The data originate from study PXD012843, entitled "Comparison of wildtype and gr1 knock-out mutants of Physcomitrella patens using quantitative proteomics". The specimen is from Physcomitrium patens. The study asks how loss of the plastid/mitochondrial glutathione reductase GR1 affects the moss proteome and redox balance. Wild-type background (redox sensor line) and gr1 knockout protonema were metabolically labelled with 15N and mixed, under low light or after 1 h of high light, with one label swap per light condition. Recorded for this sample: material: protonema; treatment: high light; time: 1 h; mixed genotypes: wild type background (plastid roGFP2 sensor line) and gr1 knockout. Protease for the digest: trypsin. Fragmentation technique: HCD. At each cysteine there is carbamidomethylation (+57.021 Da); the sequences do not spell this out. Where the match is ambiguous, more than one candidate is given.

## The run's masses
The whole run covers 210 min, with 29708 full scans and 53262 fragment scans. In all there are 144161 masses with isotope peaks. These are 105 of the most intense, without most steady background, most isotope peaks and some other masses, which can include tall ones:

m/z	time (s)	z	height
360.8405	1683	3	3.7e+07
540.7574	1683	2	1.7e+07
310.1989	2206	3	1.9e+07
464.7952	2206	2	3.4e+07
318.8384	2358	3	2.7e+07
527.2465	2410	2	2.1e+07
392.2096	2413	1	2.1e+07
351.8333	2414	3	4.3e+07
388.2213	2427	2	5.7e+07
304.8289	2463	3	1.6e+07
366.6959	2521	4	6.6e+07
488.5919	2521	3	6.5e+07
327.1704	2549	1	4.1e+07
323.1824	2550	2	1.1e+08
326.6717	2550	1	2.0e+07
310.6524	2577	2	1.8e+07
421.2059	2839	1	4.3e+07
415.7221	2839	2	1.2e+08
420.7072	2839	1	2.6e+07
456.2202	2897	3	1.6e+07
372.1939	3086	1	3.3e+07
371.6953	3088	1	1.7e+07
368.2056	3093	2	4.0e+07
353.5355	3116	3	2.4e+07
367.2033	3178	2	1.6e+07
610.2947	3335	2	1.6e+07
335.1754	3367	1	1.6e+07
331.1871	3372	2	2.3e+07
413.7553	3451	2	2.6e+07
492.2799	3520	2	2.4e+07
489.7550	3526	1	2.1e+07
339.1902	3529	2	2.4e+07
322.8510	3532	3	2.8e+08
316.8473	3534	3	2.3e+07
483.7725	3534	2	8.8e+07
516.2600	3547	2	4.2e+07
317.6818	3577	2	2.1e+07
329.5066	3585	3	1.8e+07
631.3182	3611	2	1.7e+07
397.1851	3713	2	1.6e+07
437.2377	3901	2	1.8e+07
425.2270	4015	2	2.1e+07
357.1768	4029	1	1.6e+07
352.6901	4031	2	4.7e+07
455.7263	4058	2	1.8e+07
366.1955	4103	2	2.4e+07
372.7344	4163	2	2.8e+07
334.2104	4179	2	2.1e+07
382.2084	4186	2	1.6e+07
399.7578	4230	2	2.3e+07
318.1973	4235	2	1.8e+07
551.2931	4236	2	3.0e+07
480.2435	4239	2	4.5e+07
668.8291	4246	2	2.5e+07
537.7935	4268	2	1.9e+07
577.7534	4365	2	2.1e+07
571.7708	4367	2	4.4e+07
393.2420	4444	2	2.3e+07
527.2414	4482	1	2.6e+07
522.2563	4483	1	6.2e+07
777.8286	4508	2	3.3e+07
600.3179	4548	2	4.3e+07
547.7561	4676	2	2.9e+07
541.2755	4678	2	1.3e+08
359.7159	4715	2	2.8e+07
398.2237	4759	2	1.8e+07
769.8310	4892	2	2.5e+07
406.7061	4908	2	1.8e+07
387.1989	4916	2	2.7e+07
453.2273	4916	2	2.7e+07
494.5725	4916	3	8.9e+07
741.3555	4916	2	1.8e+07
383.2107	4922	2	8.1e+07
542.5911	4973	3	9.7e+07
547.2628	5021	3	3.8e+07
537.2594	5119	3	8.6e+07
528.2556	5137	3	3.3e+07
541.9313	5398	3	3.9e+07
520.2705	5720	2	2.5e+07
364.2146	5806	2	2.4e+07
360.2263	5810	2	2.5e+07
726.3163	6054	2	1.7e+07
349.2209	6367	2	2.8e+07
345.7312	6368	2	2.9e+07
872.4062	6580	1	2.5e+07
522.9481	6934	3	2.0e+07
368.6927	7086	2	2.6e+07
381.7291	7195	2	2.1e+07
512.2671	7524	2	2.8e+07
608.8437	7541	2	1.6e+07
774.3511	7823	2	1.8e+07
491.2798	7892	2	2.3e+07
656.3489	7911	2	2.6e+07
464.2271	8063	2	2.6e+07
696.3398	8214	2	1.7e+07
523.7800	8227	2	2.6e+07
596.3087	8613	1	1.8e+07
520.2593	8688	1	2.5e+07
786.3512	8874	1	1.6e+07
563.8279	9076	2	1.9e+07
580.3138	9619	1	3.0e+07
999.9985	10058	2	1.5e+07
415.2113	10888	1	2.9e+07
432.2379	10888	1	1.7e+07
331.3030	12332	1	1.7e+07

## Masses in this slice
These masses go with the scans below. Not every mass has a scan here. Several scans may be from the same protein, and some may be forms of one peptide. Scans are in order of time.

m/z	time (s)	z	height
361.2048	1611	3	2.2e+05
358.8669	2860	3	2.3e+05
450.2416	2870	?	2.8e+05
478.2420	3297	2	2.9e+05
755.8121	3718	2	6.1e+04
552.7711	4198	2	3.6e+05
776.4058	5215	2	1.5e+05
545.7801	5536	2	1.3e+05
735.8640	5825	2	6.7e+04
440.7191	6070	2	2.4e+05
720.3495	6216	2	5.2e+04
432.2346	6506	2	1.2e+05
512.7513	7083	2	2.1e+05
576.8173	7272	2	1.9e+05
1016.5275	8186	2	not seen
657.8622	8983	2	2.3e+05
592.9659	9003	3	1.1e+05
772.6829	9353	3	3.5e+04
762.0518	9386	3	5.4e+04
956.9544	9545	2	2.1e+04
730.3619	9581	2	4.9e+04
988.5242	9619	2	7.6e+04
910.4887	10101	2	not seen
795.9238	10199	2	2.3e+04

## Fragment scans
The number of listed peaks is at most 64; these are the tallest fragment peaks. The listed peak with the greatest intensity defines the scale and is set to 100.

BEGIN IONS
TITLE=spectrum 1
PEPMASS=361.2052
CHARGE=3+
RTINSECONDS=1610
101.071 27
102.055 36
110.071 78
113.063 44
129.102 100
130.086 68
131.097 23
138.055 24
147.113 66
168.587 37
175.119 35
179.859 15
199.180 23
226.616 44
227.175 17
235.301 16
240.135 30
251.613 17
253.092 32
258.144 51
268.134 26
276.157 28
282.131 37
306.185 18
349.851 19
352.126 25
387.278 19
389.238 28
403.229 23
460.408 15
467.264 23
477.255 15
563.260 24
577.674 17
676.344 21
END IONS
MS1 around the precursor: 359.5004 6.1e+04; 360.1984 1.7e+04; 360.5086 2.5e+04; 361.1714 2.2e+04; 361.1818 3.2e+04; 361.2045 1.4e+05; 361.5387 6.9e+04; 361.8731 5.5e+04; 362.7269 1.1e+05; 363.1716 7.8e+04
Proposed peptide: KDHAQLLEK - 0.95
Source protein: Kinesin motor domain-containing protein (LOC112278033, A0A2K1ICI5)
Peak labels:
imm Q	101.071
imm E	102.055
imm H	110.071
y1-H2O	129.102
y1-NH3	130.086
y1	147.113
internal-LL-CO	199.180
b4^2+	226.616
internal-LL	227.175
internal-DH	253.092
y2-H2O	258.144
y2	276.157
b5-NH3^2+	282.131
y3	389.238
y8^2+	477.255
b5-NH3	563.260
b6-NH3	676.344

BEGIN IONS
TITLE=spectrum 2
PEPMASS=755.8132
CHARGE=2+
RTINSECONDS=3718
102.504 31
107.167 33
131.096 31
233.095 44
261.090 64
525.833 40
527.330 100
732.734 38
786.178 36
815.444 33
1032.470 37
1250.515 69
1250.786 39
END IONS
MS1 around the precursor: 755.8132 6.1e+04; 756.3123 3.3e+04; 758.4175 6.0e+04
Proposed peptide: MESMQEEGPETSR - 0.60 or something unlisted - 0.40
Source protein: Sucrose-phosphate synthase (LOC112286574, A0A7I4FW93), if the peptide is right
Peak labels:
a2	233.095
b2	261.090
y9	1032.470
y11	1250.515

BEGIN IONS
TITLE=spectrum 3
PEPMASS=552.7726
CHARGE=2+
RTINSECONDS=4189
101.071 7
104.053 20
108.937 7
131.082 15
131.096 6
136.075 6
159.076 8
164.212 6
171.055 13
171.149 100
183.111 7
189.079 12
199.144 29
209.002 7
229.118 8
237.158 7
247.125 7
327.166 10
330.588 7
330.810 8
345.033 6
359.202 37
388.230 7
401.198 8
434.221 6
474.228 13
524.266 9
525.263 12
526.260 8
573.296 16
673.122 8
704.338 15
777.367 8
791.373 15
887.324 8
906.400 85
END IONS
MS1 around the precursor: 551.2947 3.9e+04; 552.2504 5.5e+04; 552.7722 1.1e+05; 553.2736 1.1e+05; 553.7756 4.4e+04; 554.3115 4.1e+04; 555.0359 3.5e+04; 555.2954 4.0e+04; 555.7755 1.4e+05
Proposed peptide: VVDSMVDSPR - 0.99
Source protein: Pyruvate kinase (LOC112296103, A9T5Z0)
Peak labels:
imm M	104.053
a2	171.149
b2	199.144
y3	359.202
b4	401.198
y4	474.228
y5	573.296
y6	704.338
y7	791.373
y8	906.400

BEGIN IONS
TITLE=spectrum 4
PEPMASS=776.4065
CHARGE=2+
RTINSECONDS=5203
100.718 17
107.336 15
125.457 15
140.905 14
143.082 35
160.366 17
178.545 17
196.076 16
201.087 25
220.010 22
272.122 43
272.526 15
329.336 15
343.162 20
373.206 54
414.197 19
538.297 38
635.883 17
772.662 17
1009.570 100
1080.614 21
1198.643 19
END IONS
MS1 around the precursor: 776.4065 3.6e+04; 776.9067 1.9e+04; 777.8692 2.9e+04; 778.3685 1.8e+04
Proposed peptide: AAEAEAPAAQAVVPEK - 0.90
Source protein: ATP synthase F1 complex delta/epsilon subunit N-terminal domain-containing protein (LOC112281915, A0A2K1KQR0)
Peak labels:
b2	143.082
internal-AE	201.087
b3	272.122
b4	343.162
y3	373.206
internal-PAAQAV	538.297
y10	1009.570
y11	1080.614

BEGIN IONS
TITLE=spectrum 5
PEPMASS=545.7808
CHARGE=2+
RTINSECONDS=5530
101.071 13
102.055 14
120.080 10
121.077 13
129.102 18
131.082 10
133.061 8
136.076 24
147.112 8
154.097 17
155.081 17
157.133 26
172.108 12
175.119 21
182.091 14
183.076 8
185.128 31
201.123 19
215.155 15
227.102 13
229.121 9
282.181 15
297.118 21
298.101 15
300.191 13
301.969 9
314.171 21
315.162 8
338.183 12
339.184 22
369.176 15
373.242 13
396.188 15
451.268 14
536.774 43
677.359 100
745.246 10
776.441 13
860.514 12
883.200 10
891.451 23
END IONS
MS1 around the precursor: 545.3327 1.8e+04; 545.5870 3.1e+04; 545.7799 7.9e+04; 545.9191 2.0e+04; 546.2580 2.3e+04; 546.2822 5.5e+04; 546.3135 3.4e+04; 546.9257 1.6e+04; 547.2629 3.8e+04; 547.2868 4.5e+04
Proposed peptide: QADVPEIYR - 0.99
Source protein: Sucrose-phosphate synthase (LOC112286574, A0A7I4FW93)
Peak labels:
a1	101.071
imm E	102.055
imm Y	136.076
a2	172.108
y1	175.119
b2-H2O	182.091
b2-NH3	183.076
internal-PE	227.102
b3-H2O	297.118
b3-NH3	298.101
y2	338.183
y5^2+	339.184
b4-H2O	396.188
y3	451.268
precursor-H2O^2+	536.774
y5	677.359
y6	776.441
y7	891.451

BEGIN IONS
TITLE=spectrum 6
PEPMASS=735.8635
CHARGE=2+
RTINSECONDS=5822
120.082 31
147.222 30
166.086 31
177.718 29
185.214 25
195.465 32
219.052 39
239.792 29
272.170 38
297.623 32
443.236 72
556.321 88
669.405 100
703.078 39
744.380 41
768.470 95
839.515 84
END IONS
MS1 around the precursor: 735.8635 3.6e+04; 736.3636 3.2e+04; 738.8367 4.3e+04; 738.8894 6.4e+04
Proposed peptide: EDDGNTAVIIGNPR - 0.90
Source protein: phenylalanine--tRNA ligase (LOC112272883, A0A2K1IY99)
Peak labels:
y2	272.170
y4	443.236
y5	556.321
y6	669.405
y7	768.470
y8	839.515

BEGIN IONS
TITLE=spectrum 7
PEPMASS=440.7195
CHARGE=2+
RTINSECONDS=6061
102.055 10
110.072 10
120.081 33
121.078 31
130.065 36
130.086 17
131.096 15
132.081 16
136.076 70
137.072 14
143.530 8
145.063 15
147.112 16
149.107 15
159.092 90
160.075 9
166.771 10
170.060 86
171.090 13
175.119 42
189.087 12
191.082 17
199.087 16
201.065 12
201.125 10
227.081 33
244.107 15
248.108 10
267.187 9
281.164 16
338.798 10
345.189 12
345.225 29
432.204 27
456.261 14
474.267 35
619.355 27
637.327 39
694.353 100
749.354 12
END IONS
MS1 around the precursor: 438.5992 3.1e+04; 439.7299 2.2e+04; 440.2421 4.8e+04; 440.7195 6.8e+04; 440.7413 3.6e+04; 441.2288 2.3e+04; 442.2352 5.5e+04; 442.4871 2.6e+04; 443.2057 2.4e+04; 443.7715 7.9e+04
Proposed peptide: WGYEGLR - 0.99
Source protein: Sucrose-phosphate synthase (LOC112286574, A0A7I4FW93)
Peak labels:
imm E	102.055
imm Y	136.076
imm W	159.092
y1	175.119
b2	244.107
y3	345.225
precursor-NH3^2+	432.204
y4-H2O	456.261
y4	474.267
y5	637.327
y6	694.353

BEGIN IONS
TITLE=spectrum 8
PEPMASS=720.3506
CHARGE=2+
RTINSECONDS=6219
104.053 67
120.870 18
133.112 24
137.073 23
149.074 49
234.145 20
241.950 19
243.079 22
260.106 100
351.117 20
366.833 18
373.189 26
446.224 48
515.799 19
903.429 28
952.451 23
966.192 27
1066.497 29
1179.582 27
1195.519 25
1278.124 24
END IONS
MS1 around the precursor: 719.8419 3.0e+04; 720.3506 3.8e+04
Proposed peptide: MQLYTEVQPDSK at M+1 - 0.90
Source protein: phenylalanine--tRNA ligase (LOC112272883, A0A2K1IY99)
Peak labels:
imm M	104.053
y2	234.145
b2-NH3	243.079
b2	260.106
b3	373.189
y4	446.224
y8	903.429
y9	1066.497
y10	1179.582

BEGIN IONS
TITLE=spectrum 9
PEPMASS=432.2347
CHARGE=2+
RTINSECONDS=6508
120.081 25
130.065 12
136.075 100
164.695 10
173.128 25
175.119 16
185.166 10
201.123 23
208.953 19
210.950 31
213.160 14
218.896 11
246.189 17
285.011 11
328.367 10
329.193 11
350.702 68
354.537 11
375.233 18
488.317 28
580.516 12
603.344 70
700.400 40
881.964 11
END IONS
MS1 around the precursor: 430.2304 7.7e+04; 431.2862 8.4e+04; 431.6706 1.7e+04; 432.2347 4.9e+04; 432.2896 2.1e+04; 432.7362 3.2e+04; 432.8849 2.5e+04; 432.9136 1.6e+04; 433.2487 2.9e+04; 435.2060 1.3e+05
Proposed peptide: YPDLSLR - 0.99
Source protein: phenylalanine--tRNA ligase (LOC112272883, A0A2K1IY99)
Peak labels:
imm Y	136.075
internal-LS-CO	173.128
y1	175.119
internal-LS	201.123
y6^2+	350.702
y3	375.233
y4	488.317
y5	603.344
y6	700.400

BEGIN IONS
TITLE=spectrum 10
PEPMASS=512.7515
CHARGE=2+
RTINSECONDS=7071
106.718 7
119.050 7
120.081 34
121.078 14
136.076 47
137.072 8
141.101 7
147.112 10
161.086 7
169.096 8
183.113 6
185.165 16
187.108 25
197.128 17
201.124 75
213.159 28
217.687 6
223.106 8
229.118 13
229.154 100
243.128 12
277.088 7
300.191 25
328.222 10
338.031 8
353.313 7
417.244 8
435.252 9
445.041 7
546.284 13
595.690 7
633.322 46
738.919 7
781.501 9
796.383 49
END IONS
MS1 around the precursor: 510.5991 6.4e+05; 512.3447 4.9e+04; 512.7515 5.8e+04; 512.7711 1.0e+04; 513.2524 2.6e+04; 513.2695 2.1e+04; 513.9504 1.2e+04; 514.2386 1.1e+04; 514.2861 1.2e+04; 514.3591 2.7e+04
Proposed peptide: DLYSEIER - 0.98
Source protein: Kinesin motor domain-containing protein (LOC112278033, A0A2K1ICI5)
Peak labels:
imm Y	136.076
a2	201.124
b2	229.118
y3	417.244
y4	546.284
y5	633.322
y6	796.383

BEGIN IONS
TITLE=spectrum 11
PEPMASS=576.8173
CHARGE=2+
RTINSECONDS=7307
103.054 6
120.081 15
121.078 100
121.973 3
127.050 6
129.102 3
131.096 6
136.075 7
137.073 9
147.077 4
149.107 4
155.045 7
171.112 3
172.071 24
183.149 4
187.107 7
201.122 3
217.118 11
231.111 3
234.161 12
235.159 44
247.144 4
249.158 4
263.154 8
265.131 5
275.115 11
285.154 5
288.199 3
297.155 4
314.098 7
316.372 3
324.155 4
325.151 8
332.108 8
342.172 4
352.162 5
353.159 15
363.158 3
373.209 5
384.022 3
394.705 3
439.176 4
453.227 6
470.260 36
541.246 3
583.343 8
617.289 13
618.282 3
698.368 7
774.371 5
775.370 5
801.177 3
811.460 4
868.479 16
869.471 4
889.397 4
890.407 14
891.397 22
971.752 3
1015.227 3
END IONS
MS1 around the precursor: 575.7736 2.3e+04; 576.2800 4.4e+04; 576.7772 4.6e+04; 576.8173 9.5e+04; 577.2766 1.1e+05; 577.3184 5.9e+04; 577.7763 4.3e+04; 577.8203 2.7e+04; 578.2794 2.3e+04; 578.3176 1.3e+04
Proposed peptide: GNLGIDLPPEK - 0.99
Source protein: Pyruvate kinase (LOC112296103, A9T5Z0)
Peak labels:
y1-H2O	129.102
b2-NH3	155.045
b2	172.071
b3	285.154
internal-PPE	324.155
b4-NH3	325.151
b4	342.172
y3	373.209
y4-NH3	453.227
y4	470.260
y5	583.343
y6	698.368
y7	811.460
y8	868.479

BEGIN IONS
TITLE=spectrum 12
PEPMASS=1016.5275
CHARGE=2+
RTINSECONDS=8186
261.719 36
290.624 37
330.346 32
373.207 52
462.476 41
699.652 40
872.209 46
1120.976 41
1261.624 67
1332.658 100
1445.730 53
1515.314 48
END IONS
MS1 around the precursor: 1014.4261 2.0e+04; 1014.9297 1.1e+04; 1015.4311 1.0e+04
Proposed peptide: VESSLALASSNVGEITTPEK - 0.60 or something unlisted - 0.40
Source protein: Sucrose-phosphate synthase (LOC112286574, A0A7I4FW93), if the peptide is right
Peak labels:
y3	373.207
y12	1261.624
y13	1332.658
y14	1445.730

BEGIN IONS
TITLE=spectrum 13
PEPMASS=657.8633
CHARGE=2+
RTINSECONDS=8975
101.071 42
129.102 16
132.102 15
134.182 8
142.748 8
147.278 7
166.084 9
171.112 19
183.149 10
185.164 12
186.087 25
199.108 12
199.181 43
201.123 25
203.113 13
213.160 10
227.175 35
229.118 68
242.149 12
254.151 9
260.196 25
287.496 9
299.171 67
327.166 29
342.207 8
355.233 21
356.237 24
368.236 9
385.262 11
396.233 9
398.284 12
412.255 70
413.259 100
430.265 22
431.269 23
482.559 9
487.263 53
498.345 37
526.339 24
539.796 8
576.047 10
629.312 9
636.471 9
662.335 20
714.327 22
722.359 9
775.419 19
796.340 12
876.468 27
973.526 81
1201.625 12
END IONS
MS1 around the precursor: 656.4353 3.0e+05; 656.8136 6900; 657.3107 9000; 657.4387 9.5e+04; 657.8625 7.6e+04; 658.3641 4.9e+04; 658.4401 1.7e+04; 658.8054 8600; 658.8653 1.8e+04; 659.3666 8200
Proposed peptide: IDLPTLSEADLK - 0.99
Source protein: Pyruvate kinase (LOC112296103, A9T5Z0)
Peak labels:
y1-H2O	129.102
a2	201.123
b2	229.118
y2	260.196
b3	342.207
y9^2+	487.263
y6	662.335
y7	775.419
y8	876.468
y9	973.526
y11	1201.625

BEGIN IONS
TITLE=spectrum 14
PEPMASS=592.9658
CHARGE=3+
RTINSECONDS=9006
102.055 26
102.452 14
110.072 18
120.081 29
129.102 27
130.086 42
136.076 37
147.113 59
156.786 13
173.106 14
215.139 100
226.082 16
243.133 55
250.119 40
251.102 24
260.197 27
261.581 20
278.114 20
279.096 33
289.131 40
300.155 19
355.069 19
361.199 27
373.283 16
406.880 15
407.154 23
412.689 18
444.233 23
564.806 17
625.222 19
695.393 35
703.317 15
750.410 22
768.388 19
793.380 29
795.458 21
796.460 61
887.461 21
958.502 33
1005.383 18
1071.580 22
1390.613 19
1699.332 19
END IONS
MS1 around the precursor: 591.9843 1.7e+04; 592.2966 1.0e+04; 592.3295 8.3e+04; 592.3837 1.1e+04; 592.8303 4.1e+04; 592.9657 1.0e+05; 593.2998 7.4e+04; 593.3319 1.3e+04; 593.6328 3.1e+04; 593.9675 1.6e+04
Proposed peptide: IENYEGLAHFDDILK - 0.99
Source protein: Pyruvate kinase (LOC112296103, A9T5Z0)
Peak labels:
imm E	102.055
imm H	110.072
imm F	120.081
y1-H2O	129.102
y1-NH3	130.086
imm Y	136.076
y1	147.113
a2	215.139
b2	243.133
internal-NY-CO	250.119
y2	260.197
internal-NY	278.114
internal-EGL	300.155
y3	373.283
internal-ENY	407.154
y7^2+	444.233
y10^2+	564.806
y6	750.410
y7	887.461
y8	958.502
y9	1071.580

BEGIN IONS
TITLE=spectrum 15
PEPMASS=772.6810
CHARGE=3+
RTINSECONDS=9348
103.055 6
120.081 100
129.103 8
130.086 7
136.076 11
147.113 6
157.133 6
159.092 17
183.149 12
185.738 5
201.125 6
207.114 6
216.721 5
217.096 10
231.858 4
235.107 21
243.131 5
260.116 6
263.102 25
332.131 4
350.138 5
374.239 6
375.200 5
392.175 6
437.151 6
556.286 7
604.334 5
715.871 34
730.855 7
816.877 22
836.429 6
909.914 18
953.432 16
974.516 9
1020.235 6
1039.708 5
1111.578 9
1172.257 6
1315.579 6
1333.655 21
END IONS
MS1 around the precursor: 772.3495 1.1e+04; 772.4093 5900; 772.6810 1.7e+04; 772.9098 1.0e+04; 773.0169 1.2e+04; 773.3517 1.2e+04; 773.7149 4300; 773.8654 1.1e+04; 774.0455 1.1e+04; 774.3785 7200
Proposed peptide: FDFSWGDDAYHQETLENLK at M+1 - 0.99
Source protein: Pyruvate kinase (LOC112296103, A9T5Z0)
Peak labels:
imm F	120.081
y1-H2O	129.103
y1-NH3	130.086
imm Y	136.076
y1	147.113
imm W	159.092
a2	235.107
internal-LE	243.131
b2	263.102
y3	374.239
y9^2+	556.286
y12^2+	730.855
y14^2+	816.877
y15^2+	909.914
y16^2+	953.432
y8	974.516
y9	1111.578

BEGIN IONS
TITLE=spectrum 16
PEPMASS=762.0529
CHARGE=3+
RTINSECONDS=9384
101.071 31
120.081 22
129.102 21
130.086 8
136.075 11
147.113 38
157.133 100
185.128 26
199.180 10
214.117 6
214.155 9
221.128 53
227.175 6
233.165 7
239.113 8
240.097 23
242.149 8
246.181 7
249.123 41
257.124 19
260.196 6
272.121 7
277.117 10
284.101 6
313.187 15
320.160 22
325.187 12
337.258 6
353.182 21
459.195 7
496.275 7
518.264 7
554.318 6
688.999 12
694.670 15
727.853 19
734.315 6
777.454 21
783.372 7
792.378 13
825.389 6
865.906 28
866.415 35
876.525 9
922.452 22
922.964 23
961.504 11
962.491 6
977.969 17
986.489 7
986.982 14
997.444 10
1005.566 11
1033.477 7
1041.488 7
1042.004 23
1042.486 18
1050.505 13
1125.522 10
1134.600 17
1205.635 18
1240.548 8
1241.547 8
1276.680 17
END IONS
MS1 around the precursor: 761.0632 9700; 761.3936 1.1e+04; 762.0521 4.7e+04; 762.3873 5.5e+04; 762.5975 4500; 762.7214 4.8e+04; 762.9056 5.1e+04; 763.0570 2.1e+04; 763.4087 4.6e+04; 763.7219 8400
Proposed peptide: AIQQIFETLDKDEQEYSVK - 0.99
Source protein: Kinesin motor domain-containing protein (LOC112278033, A0A2K1ICI5)
Peak labels:
imm Q	101.071
imm F	120.081
y1-H2O	129.102
y1-NH3	130.086
imm Y	136.075
y1	147.113
a2	157.133
b2	185.128
internal-IQ-CO	214.155
internal-IQ	242.149
y2	246.181
internal-QQ	257.124
internal-FE	277.117
b3	313.187
y4	496.275
internal-QIFE	518.264
y12^2+	727.853
y13-H2O^2+	783.372
y13^2+	792.378
y14^2+	865.906
y14^2+ isotope	866.415
y15^2+	922.452
y16-NH3^2+	977.969
y16^2+	986.489
y8	997.444
y17-NH3^2+	1042.004
y17^2+	1050.505
Further peaks fit a co-eluting peptide: TFAAEEVSSMVLIK [z=2] - b2 249.123, y2 260.196, b3 320.160, y7 777.454, y8 876.525, y9 1005.566, y10 1134.600, y11 1205.635, y12 1276.680

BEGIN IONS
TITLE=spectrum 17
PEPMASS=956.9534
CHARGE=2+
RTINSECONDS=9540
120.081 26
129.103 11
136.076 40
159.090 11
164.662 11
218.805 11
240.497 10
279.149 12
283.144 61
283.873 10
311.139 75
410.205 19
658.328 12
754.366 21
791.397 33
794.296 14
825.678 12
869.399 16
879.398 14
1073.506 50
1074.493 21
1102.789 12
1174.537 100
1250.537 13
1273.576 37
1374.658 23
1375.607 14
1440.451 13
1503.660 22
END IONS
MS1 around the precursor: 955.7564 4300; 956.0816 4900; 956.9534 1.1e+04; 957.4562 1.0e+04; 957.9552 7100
Proposed peptide: YFVETVTGFDESSLYR - 0.99
Source protein: Sucrose-phosphate synthase (LOC112286574, A0A7I4FW93)
Peak labels:
imm F	120.081
imm Y	136.076
a2	283.144
b2	311.139
b3	410.205
y6	754.366
y7	869.399
y9	1073.506
y10	1174.537
y12	1374.658
b12	1375.607

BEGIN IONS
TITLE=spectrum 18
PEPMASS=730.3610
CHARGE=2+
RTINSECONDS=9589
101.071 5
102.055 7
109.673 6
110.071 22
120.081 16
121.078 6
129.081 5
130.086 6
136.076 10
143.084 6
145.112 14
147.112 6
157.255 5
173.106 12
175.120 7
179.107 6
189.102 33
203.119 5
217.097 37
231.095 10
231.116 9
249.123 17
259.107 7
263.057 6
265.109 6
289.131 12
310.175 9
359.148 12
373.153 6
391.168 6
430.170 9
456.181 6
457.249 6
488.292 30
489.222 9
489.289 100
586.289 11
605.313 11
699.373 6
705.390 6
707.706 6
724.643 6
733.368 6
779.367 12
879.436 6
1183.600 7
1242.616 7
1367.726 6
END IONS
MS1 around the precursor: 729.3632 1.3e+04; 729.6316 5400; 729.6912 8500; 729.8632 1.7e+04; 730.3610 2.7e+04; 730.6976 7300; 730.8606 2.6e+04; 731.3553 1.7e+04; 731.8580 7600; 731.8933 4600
Proposed peptide: EFNGAELIEFYK - 0.99
Source protein: phenylalanine--tRNA ligase (LOC112272883, A0A2K1IY99)
Peak labels:
a1	102.055
imm F	120.081
y1-NH3	130.086
imm Y	136.076
y1	147.112
a2	249.123
b2-H2O	259.107
y2	310.175
b3-H2O	373.153
b3	391.168
b4-H2O	430.170
y3	457.249
y4	586.289
y5	699.373
y10	1183.600

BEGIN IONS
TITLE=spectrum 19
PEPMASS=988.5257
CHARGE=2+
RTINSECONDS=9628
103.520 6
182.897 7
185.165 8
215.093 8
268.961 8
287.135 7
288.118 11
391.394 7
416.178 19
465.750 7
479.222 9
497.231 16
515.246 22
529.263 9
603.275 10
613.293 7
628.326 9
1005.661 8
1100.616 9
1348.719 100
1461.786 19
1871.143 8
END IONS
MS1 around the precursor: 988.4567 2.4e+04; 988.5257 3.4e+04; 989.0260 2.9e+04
Proposed peptide: GASAEVLPLNYDGLASAVTK - 0.60 or something unlisted - 0.40
Source protein: a variant or close relative of Pyruvate kinase (LOC112296103, A9T5Z0), if the peptide is right
Peak labels:
b4	287.135
internal-SAE	288.118
b5	416.178
b6-H2O	497.231
b6	515.246
internal-PLNYD	603.275
b7	628.326
y13	1348.719
y14	1461.786

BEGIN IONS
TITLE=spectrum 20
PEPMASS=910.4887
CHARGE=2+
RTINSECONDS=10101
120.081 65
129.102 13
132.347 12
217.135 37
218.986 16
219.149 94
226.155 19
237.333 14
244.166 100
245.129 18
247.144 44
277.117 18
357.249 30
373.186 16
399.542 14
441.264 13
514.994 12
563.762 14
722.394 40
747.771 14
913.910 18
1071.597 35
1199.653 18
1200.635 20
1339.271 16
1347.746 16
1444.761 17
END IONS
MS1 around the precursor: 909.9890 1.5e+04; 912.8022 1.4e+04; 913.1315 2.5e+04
Proposed peptide: VFEPFQDANTSLLLPK at M+1 - 0.90
Source protein: ER membrane protein complex subunit 4 (LOC112295353, A9RDI8)
Peak labels:
imm F	120.081
y1-H2O	129.102
internal-PF-CO	217.135
a2	219.149
y2-H2O	226.155
y2	244.166
internal-PF	245.129
b2	247.144
internal-FE	277.117
y3	357.249
internal-PFQ	373.186
y13^2+	722.394
y10	1071.597
y11	1199.653

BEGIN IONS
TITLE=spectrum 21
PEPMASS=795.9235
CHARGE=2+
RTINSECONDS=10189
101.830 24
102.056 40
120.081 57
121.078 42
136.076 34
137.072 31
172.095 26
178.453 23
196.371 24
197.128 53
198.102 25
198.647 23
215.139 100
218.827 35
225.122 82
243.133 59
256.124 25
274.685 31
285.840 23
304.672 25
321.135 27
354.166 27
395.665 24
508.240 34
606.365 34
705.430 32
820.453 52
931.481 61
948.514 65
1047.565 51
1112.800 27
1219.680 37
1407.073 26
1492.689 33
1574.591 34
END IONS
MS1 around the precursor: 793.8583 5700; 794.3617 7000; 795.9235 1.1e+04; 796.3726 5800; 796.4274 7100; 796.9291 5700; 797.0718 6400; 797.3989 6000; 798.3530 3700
Proposed peptide: ELEATVQDVAGLFAK - 0.99
Source protein: Kinesin motor domain-containing protein (LOC112278033, A0A2K1ICI5)
Peak labels:
a1	102.056
imm F	120.081
a2	215.139
b2-H2O	225.122
b2	243.133
b3-H2O	354.166
y6	606.365
y7	705.430
y8	820.453
y9-NH3	931.481
y9	948.514
y10	1047.565
y12	1219.680

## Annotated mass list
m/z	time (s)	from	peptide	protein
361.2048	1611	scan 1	KDHAQLLEK	Kinesin motor domain-containing protein (A0A2K1ICI5)
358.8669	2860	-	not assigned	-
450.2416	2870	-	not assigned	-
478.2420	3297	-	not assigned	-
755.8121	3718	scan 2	MESMQEEGPETSR (uncertain)	Sucrose-phosphate synthase (A0A7I4FW93), if the peptide is right
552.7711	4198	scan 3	VVDSMVDSPR	Pyruvate kinase (A9T5Z0)
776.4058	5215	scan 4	AAEAEAPAAQAVVPEK	ATP synthase F1 complex delta/epsilon subunit N-terminal domain-containing protein (A0A2K1KQR0)
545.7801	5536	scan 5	QADVPEIYR	Sucrose-phosphate synthase (A0A7I4FW93)
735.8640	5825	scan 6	EDDGNTAVIIGNPR	phenylalanine--tRNA ligase (A0A2K1IY99)
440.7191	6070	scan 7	WGYEGLR	Sucrose-phosphate synthase (A0A7I4FW93)
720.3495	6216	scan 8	MQLYTEVQPDSK at M+1	phenylalanine--tRNA ligase (A0A2K1IY99)
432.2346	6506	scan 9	YPDLSLR	phenylalanine--tRNA ligase (A0A2K1IY99)
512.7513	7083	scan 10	DLYSEIER	Kinesin motor domain-containing protein (A0A2K1ICI5)
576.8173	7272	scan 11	GNLGIDLPPEK	Pyruvate kinase (A9T5Z0)
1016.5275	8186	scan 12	VESSLALASSNVGEITTPEK (uncertain)	Sucrose-phosphate synthase (A0A7I4FW93), if the peptide is right
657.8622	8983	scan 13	IDLPTLSEADLK	Pyruvate kinase (A9T5Z0)
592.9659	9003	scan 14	IENYEGLAHFDDILK	Pyruvate kinase (A9T5Z0)
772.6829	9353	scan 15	FDFSWGDDAYHQETLENLK at M+1	Pyruvate kinase (A9T5Z0)
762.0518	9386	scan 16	AIQQIFETLDKDEQEYSVK	Kinesin motor domain-containing protein (A0A2K1ICI5)
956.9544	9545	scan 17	YFVETVTGFDESSLYR	Sucrose-phosphate synthase (A0A7I4FW93)
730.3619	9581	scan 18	EFNGAELIEFYK	phenylalanine--tRNA ligase (A0A2K1IY99)
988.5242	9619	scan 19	GASAEVLPLNYDGLASAVTK (uncertain)	a variant or close relative of Pyruvate kinase (A9T5Z0), if the peptide is right
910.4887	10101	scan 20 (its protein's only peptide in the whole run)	VFEPFQDANTSLLLPK at M+1	ER membrane protein complex subunit 4 (A9RDI8) (rests on one peptide)
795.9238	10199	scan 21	ELEATVQDVAGLFAK	Kinesin motor domain-containing protein (A0A2K1ICI5)

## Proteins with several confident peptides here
- Scans 1, 10, 16 and 21: 4 peptides of Kinesin motor domain-containing protein (LOC112278033, A0A2K1ICI5). These scans cover residues 153-171, 397-404, 529-543 and 751-759 of its 1035 residues.
- Scans 3, 11, 13, 14 and 15: 5 peptides of Pyruvate kinase (LOC112296103, A9T5Z0). These scans cover residues 59-77, 199-210, 257-271, 281-291 and 315-324 of its 526 residues. Scan 19 may belong here too.
- Scans 5, 7 and 17: 3 peptides of Sucrose-phosphate synthase (LOC112286574, A0A7I4FW93). These scans cover residues 40-55, 590-598 and 925-931 of its 1102 residues. Scans 2 and 12 may belong here too.
- Scans 6, 8, 9 and 18: 4 peptides of phenylalanine--tRNA ligase (LOC112272883, A0A2K1IY99). These scans cover residues 192-203, 300-306, 335-346 and 430-443 of its 599 residues.